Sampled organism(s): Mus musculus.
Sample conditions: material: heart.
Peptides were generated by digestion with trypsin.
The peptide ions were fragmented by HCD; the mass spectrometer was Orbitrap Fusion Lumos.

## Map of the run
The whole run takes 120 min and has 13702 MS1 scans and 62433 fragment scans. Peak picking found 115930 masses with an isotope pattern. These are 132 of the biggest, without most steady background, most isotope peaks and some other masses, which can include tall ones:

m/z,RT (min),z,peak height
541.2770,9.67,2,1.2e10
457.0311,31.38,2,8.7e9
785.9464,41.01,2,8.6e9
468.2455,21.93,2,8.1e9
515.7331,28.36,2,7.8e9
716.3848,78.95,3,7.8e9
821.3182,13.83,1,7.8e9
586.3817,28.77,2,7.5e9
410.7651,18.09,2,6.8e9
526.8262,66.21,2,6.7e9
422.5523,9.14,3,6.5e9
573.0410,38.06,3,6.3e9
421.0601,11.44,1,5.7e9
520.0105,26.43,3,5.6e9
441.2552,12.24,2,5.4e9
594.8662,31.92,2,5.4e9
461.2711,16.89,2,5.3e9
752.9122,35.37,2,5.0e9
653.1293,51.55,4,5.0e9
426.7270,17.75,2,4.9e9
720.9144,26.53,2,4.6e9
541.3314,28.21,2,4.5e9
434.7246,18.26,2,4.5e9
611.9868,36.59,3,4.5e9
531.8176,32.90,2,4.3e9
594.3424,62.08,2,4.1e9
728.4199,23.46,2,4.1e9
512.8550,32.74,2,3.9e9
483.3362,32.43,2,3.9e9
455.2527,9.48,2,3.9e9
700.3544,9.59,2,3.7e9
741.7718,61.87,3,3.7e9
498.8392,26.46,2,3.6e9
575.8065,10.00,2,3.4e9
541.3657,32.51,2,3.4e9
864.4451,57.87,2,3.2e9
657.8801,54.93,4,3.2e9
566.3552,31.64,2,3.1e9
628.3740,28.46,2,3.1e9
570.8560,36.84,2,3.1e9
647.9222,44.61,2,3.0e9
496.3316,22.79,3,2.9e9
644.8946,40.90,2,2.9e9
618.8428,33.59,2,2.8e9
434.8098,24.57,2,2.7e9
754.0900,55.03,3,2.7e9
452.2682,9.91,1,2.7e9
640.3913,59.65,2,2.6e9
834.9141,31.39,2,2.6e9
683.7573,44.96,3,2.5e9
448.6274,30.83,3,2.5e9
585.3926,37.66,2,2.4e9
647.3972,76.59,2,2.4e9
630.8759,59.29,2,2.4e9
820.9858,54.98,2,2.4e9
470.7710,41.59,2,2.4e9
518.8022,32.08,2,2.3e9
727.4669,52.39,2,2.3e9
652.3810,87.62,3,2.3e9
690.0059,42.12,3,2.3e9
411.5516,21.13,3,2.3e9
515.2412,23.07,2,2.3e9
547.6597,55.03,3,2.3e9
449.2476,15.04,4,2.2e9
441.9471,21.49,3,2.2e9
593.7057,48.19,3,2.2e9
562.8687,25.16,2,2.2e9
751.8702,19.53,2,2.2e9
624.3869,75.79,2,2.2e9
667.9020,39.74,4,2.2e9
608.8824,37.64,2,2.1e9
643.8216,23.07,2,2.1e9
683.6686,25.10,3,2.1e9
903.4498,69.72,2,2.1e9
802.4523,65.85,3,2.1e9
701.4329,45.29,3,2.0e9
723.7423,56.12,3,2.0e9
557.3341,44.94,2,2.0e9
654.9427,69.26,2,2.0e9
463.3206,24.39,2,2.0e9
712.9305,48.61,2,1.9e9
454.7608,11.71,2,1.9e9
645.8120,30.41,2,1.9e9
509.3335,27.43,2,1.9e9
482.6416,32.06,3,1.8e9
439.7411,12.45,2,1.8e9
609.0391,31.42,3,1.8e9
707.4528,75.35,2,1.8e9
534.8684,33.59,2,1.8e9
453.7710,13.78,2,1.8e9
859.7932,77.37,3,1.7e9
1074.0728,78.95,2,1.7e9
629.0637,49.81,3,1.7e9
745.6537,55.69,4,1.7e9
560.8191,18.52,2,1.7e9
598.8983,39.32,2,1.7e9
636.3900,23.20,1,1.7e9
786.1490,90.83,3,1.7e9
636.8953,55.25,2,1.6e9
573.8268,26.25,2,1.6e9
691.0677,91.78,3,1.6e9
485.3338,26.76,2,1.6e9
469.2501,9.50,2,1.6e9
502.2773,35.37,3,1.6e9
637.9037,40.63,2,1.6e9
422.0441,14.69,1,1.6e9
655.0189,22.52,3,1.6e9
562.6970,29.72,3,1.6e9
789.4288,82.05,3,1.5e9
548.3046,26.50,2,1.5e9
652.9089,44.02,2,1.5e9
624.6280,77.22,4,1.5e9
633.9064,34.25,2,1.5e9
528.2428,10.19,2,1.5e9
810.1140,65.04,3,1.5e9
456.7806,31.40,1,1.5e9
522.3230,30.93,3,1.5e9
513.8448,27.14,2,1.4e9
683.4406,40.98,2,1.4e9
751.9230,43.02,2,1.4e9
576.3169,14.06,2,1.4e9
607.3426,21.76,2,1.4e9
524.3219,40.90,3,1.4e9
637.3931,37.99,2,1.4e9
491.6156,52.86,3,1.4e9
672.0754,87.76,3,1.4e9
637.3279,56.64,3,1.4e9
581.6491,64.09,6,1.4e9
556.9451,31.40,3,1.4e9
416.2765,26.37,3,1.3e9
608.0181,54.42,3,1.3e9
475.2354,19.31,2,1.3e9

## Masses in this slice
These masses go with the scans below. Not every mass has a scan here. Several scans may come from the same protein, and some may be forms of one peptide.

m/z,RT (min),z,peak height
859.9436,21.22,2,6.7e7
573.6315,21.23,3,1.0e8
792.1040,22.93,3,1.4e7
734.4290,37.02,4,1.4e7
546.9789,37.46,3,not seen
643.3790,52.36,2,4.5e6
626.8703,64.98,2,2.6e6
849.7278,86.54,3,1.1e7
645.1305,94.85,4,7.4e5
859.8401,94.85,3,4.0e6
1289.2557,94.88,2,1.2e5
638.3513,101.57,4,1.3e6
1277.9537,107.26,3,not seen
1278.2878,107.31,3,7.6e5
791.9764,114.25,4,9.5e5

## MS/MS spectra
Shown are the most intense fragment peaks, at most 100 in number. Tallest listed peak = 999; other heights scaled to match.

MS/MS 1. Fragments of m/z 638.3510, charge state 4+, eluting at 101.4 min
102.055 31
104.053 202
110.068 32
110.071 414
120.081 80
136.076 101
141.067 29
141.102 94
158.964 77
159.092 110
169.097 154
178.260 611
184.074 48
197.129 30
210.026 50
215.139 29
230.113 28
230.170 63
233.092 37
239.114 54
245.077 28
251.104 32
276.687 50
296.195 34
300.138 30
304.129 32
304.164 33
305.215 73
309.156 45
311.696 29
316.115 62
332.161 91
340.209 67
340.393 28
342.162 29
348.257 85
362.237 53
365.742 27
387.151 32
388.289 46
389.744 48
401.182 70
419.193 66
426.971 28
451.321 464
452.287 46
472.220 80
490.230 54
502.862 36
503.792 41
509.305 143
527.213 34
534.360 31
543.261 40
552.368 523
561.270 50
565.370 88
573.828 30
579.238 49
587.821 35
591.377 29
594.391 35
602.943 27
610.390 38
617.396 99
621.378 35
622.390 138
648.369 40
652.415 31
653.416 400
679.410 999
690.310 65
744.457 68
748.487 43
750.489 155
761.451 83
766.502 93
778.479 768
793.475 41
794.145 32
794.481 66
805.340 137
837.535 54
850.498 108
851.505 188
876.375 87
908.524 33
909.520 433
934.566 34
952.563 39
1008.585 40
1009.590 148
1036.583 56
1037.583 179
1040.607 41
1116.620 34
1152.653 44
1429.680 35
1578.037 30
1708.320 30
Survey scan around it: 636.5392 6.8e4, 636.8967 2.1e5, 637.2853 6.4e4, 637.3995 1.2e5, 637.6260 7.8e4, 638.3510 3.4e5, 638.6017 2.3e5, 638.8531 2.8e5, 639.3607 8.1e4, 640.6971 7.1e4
Call: (tmtpro)-GFLGVMPAYSAAEDALTTK(tmtpro)
Est. probability: 0.99
Source protein: Ketimine reductase mu-crystallin (Crym, O54983)
Fragment assignments: 451.321: y1; 552.368: y2; 276.687: y2²⁺; 653.416: y3; 766.502: y4; 837.535: y5; 952.563: y6; 1152.653: y8; 362.237: b1; 509.305: b2; 622.390: b3; 679.410: b4; 778.479: b5; 909.520: b6; 534.360: y2-H2O; 748.487: y4-H2O; 594.391: a3; 750.489: a5; 141.102: int(PA-CO); 169.097: int(PA); 197.129: int(LT-H2O); 215.139: int(LT); 230.113: int(SAA); 233.092: int(YS-H2O); 245.077: int(ED); 251.104: int(YS); 300.138: int(MPA); 316.115: int(AED); 332.161: int(PAY); 387.151: int(AAED); 419.193: int(PAYS); 490.230: int(PAYSA); 561.270: int(PAYSAA); 102.055: immonium E; 104.053: immonium M; 120.081: immonium F; 136.076: immonium Y; 305.215: intact tag

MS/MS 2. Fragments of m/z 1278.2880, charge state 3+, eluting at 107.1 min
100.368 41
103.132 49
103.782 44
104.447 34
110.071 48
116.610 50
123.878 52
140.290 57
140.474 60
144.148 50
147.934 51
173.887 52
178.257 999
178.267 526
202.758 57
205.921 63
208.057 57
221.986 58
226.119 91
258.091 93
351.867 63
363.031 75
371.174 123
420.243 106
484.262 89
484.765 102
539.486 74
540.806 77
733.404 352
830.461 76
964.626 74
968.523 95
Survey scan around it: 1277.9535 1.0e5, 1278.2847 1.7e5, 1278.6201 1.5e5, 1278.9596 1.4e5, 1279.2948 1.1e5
Call: (tmtpro)-DIAEPHIPC(cam)LMPEYFEPQIEDVSEAALEER via the M+1 peak
Est. probability: 0.60
Source protein: Small ribosomal subunit protein mS39 (Ptcd3, Q14C51), if the peptide is right
Fragment assignments: 420.243: b1; 733.404: b4; 830.461: b5; 484.262: b6²⁺; 540.806: b7²⁺; 110.071: immonium H; 484.765: b6²⁺ 13C

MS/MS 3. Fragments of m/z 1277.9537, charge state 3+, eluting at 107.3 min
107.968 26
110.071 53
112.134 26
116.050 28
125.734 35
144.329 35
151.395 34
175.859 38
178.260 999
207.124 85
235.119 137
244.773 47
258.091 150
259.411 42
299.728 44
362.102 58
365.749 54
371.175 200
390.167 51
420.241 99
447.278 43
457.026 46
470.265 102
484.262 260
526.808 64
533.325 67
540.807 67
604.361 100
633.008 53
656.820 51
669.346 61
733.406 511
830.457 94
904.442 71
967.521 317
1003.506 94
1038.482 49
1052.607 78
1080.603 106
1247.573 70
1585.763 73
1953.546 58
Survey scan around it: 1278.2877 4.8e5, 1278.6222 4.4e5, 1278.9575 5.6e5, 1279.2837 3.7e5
Call: (tmtpro)-DIAEPHIPC(cam)LMPEYFEPQIEDVSEAALEER
Est. probability: 0.90
Source protein: Small ribosomal subunit protein mS39 (Ptcd3, Q14C51)
Fragment assignments: 904.442: y8; 1003.506: y9; 1247.573: y11; 1585.763: y14; 420.241: b1; 533.325: b2; 604.361: b3; 733.406: b4; 830.457: b5; 967.521: b6; 484.262: b6²⁺; 1080.603: b7; 540.807: b7²⁺; 669.346: b9²⁺; 1052.607: a7; 207.124: int(PH-CO); 235.119: int(PH); 258.091: int(PC(cam)); 371.175: int(IPC(cam)); 390.167: int(PEY); 110.071: immonium H

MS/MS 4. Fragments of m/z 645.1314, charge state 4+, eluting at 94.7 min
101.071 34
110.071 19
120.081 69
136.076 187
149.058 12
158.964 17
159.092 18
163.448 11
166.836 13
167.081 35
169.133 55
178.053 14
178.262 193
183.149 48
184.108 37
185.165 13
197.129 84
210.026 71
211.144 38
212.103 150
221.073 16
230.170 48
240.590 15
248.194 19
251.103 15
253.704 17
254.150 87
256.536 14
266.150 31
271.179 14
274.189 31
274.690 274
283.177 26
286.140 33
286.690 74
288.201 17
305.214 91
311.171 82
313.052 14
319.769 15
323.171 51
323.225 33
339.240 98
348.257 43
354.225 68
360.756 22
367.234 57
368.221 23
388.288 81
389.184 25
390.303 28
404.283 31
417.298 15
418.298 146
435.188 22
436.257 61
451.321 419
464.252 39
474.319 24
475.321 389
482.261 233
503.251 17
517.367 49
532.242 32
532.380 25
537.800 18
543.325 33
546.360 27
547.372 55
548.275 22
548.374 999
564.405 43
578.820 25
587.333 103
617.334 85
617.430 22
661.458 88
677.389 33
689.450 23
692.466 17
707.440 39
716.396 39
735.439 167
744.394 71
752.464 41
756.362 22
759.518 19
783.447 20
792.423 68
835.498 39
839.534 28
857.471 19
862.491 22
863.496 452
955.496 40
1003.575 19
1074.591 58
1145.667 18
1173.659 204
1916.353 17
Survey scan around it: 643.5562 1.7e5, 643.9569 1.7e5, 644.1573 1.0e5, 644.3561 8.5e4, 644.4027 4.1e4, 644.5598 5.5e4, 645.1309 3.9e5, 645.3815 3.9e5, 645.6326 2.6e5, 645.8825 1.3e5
Call: (tmtpro)-IGPYQPNVPVGIDYVIPK(tmtpro)
Est. probability: 0.99
Source protein: Matrin-3 (Matr3, Q8K310)
Fragment assignments: 451.321: y1; 548.374: y2; 274.690: y2²⁺; 661.458: y3; 752.464: y11²⁺; 1003.575: y15²⁺; 418.298: b1; 475.321: b2; 735.439: b4; 863.496: b5; 1074.591: b7; 1173.659: b8; 390.303: a1; 707.440: a4; 835.498: a5; 1145.667: a8; 169.133: int(VP-CO); 183.149: int(IP-CO); 184.108: int(PN-CO); 197.129: int(VP); 211.144: int(IP); 212.103: int(PN); 254.150: int(PVG); 286.140: int(GID); 311.171: int(PNV); 367.234: int(PVGI); 389.184: int(PYQ); 482.261: int(PVGID); 101.071: immonium Q; 136.076: immonium Y; 305.214: intact tag

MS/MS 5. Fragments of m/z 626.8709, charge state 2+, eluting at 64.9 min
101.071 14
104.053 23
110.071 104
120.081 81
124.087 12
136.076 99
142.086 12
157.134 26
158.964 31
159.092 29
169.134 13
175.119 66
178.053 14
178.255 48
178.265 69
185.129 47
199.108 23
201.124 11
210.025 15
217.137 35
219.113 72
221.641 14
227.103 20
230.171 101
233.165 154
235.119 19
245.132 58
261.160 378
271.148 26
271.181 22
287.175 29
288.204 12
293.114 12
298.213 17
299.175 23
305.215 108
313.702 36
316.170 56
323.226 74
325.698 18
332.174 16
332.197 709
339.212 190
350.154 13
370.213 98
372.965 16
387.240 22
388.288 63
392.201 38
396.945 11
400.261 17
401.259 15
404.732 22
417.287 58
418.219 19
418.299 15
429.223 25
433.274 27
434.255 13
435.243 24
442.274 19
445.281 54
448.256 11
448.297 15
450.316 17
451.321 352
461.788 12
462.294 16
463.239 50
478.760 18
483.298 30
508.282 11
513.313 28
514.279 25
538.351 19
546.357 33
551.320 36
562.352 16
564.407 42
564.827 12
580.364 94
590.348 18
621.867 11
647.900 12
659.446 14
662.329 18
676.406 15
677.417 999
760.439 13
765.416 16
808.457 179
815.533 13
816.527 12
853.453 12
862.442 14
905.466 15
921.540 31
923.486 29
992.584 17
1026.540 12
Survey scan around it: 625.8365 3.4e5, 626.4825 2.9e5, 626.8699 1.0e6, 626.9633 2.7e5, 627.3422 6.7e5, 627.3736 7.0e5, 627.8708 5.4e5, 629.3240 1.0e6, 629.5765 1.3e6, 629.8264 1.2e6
Call: IFALMPEK(tmtpro)
Est. probability: 0.99
Source protein: Small ribosomal subunit protein mS39 (Ptcd3, Q14C51)
Fragment assignments: 451.321: y1; 580.364: y2; 677.417: y3; 808.457: y4; 404.732: y4²⁺; 921.540: y5; 992.584: y6; 261.160: b2; 332.197: b3; 445.281: b4; 562.352: y2-H2O; 233.165: a2; 417.287: a4; 157.134: int(AL-CO); 185.129: int(AL); 199.108: int(PE-CO); 217.137: int(LM-CO); 219.113: int(FA); 227.103: int(PE); 245.132: int(LM); 316.170: int(ALM); 463.239: int(FALM); 104.053: immonium M; 120.081: immonium F; 305.215: intact tag

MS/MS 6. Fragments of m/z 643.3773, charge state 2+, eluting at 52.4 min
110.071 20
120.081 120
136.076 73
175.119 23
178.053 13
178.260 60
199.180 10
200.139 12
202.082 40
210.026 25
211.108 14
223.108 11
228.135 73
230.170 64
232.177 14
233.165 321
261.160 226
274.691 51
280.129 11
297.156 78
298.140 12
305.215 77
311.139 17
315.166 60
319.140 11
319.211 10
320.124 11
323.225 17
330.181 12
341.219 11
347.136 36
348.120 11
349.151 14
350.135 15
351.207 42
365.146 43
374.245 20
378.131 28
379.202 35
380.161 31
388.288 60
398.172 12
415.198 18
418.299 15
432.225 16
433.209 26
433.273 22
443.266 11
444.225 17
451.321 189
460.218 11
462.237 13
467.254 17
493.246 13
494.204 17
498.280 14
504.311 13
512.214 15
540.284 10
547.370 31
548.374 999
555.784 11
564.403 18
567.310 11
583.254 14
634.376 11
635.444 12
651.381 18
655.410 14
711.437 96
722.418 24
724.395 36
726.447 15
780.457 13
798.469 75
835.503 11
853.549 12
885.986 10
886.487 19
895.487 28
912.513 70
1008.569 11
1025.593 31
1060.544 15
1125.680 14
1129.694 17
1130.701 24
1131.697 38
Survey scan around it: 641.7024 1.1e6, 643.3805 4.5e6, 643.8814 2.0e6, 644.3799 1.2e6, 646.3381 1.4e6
Call: FIINSYPK(tmtpro)
Est. probability: 0.99
Source protein: Small ribosomal subunit protein mS39 (Ptcd3, Q14C51)
Fragment assignments: 451.321: y1; 548.374: y2; 711.437: y3; 798.469: y4; 912.513: y5; 1025.593: y6; 261.160: b2; 374.245: b3; 780.457: y4-H2O; 895.487: y5-NH3; 1008.569: y6-NH3; 233.165: a2; 634.376: precursor-H2O²⁺; 200.139: int(IN-CO); 202.082: int(NS); 228.135: int(IN); 297.156: int(INS-H2O); 315.166: int(INS); 341.219: int(IIN); 347.136: int(NSY-H2O); 365.146: int(NSY); 120.081: immonium F; 136.076: immonium Y; 305.215: intact tag

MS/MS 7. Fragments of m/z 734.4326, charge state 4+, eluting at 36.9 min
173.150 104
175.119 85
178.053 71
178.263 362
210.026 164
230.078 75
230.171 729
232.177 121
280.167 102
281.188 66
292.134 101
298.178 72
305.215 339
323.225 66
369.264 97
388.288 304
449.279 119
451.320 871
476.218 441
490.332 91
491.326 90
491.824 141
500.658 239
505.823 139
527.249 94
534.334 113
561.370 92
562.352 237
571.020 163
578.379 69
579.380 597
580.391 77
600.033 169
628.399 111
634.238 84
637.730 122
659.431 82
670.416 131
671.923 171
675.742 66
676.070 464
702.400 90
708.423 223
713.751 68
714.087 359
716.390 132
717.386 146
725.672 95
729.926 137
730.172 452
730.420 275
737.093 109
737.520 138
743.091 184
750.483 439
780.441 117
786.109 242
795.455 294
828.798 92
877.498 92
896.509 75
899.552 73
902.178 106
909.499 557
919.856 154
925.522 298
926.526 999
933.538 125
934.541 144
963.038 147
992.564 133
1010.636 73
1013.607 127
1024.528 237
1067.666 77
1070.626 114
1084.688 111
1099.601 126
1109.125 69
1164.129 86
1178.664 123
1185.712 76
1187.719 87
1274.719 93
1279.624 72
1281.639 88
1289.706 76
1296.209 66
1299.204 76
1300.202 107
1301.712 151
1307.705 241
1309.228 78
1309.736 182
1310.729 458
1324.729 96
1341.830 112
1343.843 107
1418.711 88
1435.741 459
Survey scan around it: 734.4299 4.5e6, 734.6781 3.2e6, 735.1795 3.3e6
Call: (tmtpro)-K(tmtpro)C(cam)IGK(tmtpro)PGGSLDNSEQK(tmtpro)
Est. probability: 0.90
Source protein: Mitochondrial import inner membrane translocase subunit Tim13 (Timm13, P62075)
Fragment assignments: 451.320: y1; 579.380: y2; 708.423: y3; 795.455: y4; 909.499: y5; 1024.528: y6; 1435.741: y11; 963.038: y13²⁺; 1099.601: y15²⁺; 737.520: b1; 369.264: b1²⁺; 449.279: b2²⁺; 1010.636: b3; 505.823: b3²⁺; 1067.666: b4; 534.334: b4²⁺; 750.483: b5²⁺; 500.658: b5³⁺; 571.020: b8³⁺; 899.552: b9²⁺; 600.033: b9³⁺; 637.730: b10³⁺; 1013.607: b11²⁺; 676.070: b11³⁺; 1070.626: b12²⁺; 714.087: b12³⁺; 743.091: b13³⁺; 1178.664: b14²⁺; 786.109: b14³⁺; 828.798: b15³⁺; 561.370: y2-H2O; 562.352: y2-NH3; 1418.711: y11-NH3; 925.522: y12-H2O²⁺; 729.926: precursor-H2O⁴⁺; 730.172: precursor-NH3⁴⁺; 230.078: int(DN); 490.332: int(GK(tmtpro)); 527.249: int(PGGSLD); 305.215: intact tag; 730.420: precursor-NH3⁴⁺ 13C

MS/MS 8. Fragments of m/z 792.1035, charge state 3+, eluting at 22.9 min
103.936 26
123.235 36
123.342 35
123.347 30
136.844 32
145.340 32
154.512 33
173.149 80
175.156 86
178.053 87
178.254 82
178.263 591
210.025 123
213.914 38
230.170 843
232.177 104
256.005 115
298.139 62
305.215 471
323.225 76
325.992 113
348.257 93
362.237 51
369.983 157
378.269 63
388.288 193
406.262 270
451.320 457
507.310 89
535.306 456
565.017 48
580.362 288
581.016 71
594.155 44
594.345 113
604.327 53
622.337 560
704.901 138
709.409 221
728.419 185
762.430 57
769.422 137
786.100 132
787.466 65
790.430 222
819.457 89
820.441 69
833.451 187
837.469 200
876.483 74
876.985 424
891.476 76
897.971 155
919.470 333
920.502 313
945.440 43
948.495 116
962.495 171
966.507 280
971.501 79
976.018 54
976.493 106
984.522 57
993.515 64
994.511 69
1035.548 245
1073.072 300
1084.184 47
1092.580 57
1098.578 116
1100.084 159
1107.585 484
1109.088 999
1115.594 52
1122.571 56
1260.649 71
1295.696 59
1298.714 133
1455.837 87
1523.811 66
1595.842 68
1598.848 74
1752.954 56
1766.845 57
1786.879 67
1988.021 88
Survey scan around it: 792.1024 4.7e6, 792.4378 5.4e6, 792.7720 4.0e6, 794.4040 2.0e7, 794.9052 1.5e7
Call: (tmtpro)-TESPAEGK(tmtpro)EQEEK(tmtpro)
Est. probability: 0.99
Source protein: Matrin-3 (Matr3, Q8K310)
Fragment assignments: 451.320: y1; 580.362: y2; 709.409: y3; 837.469: y4; 966.507: y5; 1455.837: y7; 728.419: y7²⁺; 1752.954: y10; 876.985: y10²⁺; 920.502: y11²⁺; 406.262: b1; 535.306: b2; 622.337: b3; 790.430: b5; 919.470: b6; 976.493: b7; 704.901: b8²⁺; 769.422: b9²⁺; 833.451: b10²⁺; 897.971: b11²⁺; 962.495: b12²⁺; 819.457: y4-H2O; 820.441: y4-NH3; 948.495: y5-H2O; 976.018: y12-H2O²⁺; 604.327: b3-H2O; 378.269: a1; 507.310: a2; 594.345: a3; 762.430: a5; 891.476: a6; 786.100: precursor-H2O³⁺; 298.139: int(PAE); 787.466: int(PAEGK(tmtpro)); 305.215: intact tag

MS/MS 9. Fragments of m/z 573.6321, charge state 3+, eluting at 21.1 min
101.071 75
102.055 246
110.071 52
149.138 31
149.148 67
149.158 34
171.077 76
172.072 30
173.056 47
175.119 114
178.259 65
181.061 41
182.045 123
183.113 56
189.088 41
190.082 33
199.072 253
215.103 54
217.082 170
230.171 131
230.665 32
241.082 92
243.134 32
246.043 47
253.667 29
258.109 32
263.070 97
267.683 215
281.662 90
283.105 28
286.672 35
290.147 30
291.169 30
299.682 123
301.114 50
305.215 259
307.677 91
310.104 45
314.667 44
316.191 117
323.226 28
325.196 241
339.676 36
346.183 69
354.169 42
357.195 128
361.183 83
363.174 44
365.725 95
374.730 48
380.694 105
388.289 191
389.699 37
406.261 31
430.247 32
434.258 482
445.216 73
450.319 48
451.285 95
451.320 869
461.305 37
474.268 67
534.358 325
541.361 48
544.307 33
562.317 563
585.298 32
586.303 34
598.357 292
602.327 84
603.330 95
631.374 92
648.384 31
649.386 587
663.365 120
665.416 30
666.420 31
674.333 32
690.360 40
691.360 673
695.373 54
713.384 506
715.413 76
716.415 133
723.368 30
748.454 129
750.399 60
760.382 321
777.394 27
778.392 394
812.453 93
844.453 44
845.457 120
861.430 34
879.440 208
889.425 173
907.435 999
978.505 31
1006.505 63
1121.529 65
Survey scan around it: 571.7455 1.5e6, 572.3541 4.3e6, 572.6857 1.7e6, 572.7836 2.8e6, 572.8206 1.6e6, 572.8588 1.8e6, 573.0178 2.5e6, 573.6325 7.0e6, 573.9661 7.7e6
Call: (tmtpro)-EQESEVDM(ox)K(tmtpro)
Est. probability: 0.99
Source protein: NADH dehydrogenase [ubiquinone] iron-sulfur protein 8, mitochondrial (Ndufs8, Q8K3J1)
Fragment assignments: 451.320: y1; 598.357: y2; 299.682: y2²⁺; 713.384: y3; 357.195: y3²⁺; 812.453: y4; 434.258: b1; 562.317: b2; 691.360: b3; 778.392: b4; 907.435: b5; 1006.505: b6; 1121.529: b7; 534.358: y2-CH4SO; 267.683: y2-CH4SO²⁺; 291.169: y2-NH3²⁺; 649.386: y3-CH4SO; 695.373: y3-H2O; 325.196: y3-CH4SO²⁺; 748.454: y4-CH4SO; 544.307: b2-H2O; 674.333: b3-NH3; 760.382: b4-H2O; 889.425: b5-H2O; 406.261: a1; 663.365: a3; 750.399: a4; 879.440: a5; 978.505: a6; 189.088: int(ES-CO); 199.072: int(ES-H2O); 215.103: int(VD); 217.082: int(ES); 258.109: int(QE); 263.070: int(DM(ox)); 101.071: immonium Q; 102.055: immonium E; 305.215: intact tag

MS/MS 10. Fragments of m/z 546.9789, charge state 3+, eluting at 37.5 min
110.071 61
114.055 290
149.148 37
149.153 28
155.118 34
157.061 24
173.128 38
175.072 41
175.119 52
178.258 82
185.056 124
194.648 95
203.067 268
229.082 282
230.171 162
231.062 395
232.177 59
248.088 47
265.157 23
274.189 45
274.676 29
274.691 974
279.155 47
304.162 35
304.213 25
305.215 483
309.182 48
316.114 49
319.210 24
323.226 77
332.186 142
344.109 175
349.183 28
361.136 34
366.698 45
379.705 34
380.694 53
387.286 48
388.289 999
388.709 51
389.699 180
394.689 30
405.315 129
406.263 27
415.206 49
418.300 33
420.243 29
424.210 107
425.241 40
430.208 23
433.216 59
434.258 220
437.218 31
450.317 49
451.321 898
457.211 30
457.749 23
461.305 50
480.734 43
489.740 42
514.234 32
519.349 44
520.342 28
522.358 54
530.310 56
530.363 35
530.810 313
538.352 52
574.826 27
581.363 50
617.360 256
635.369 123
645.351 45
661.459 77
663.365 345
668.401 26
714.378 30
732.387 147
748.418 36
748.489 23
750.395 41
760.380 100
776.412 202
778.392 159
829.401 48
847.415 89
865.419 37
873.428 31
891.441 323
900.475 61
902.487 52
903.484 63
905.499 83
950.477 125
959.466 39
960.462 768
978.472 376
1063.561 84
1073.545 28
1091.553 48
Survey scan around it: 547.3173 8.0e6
Call: (ac)-ADDK(tmtpro)DSLPK(tmtpro)
Est. probability: 0.99
Source protein: Predicted gene, 58354 (Gm58354, A0AAQ4VMW9)
Fragment assignments: 451.321: y1; 274.691: y2²⁺; 661.459: y3; 748.489: y4; 114.055: b1; 229.082: b2; 344.109: b3; 776.412: b4; 388.709: b4²⁺; 891.441: b5; 978.472: b6; 489.740: b6²⁺; 1091.553: b7; 530.363: y2-H2O; 379.705: b4-H2O²⁺; 873.428: b5-H2O; 437.218: b5-H2O²⁺; 960.462: b6-H2O; 480.734: b6-H2O²⁺; 1073.545: b7-H2O; 316.114: a3; 748.418: a4; 950.477: a6; 1063.561: a7; 617.360: int(K(tmtpro)DS-H2O); 635.369: int(K(tmtpro)DS); 663.365: int(DDK(tmtpro)); 750.395: int(DK(tmtpro)DS); 778.392: int(DDK(tmtpro)D); 305.215: intact tag

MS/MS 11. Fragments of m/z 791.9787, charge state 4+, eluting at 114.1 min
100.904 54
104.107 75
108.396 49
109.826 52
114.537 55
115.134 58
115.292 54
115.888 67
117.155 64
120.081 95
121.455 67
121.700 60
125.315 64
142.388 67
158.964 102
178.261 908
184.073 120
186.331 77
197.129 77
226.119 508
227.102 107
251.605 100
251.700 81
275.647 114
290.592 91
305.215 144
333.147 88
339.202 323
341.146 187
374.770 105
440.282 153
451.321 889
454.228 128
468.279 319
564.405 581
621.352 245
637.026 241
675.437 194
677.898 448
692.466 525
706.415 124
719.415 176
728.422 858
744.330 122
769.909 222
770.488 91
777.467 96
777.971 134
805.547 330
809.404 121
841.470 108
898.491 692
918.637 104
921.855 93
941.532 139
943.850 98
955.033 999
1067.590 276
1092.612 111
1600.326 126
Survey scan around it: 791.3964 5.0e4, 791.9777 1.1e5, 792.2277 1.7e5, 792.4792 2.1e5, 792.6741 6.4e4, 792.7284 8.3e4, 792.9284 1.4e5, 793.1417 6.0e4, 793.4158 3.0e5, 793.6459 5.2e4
Call: (tmtpro)-YPEDK(tmtpro)ITPENLPQILLQLK(tmtpro)
Est. probability: 0.99
Source protein: Matrin-3 (Matr3, Q8K310)
Fragment assignments: 451.321: y1; 564.405: y2; 692.466: y3; 805.547: y4; 918.637: y5; 468.279: b1; 809.404: b4; 621.352: b5²⁺; 677.898: b6²⁺; 728.422: b7²⁺; 841.470: b9²⁺; 898.491: b10²⁺; 955.033: b11²⁺; 1067.590: b13²⁺; 675.437: y3-NH3; 719.415: b7-H2O²⁺; 440.282: a1; 226.119: int(PQ); 227.102: int(PE); 339.202: int(LPQ); 341.146: int(PEN); 454.228: int(PENL); 305.215: intact tag

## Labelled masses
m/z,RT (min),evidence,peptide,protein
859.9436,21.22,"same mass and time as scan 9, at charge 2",(tmtpro)-EQESEVDM(ox)K(tmtpro),Ndufs8
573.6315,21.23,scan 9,(tmtpro)-EQESEVDM(ox)K(tmtpro),Ndufs8
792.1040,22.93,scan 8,(tmtpro)-TESPAEGK(tmtpro)EQEEK(tmtpro),Matr3
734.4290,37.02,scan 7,(tmtpro)-K(tmtpro)C(cam)IGK(tmtpro)PGGSLDNSEQK(tmtpro),Timm13
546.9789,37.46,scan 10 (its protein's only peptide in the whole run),(ac)-ADDK(tmtpro)DSLPK(tmtpro),"Predicted gene, 58354 (A0AAQ4VMW9) (rests on one peptide)"
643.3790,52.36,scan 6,FIINSYPK(tmtpro),Ptcd3
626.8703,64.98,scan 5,IFALMPEK(tmtpro),Ptcd3
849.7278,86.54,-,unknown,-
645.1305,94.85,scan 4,(tmtpro)-IGPYQPNVPVGIDYVIPK(tmtpro),Matr3
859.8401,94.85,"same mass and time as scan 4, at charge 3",(tmtpro)-IGPYQPNVPVGIDYVIPK(tmtpro),Matr3
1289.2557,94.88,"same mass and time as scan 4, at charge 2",(tmtpro)-IGPYQPNVPVGIDYVIPK(tmtpro),Matr3
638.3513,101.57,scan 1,(tmtpro)-GFLGVMPAYSAAEDALTTK(tmtpro),Crym
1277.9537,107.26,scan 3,(tmtpro)-DIAEPHIPC(cam)LMPEYFEPQIEDVSEAALEER,Ptcd3
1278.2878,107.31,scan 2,(tmtpro)-DIAEPHIPC(cam)LMPEYFEPQIEDVSEAALEER via the M+1 peak (uncertain),"Ptcd3, if the peptide is right"
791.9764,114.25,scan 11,(tmtpro)-YPEDK(tmtpro)ITPENLPQILLQLK(tmtpro),Matr3

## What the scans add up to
- Scans 3, 5 and 6: 3 peptides of Small ribosomal subunit protein mS39 (Ptcd3, Q14C51). These scans cover residues 120-127, 132-161 and 246-253 of its 685 residues. Scan 2 may belong here too.
- Scans 4, 8 and 11: 3 peptides of Matrin-3 (Matr3, Q8K310). These scans cover residues 128-146, 617-629 and 780-797 of its 846 residues.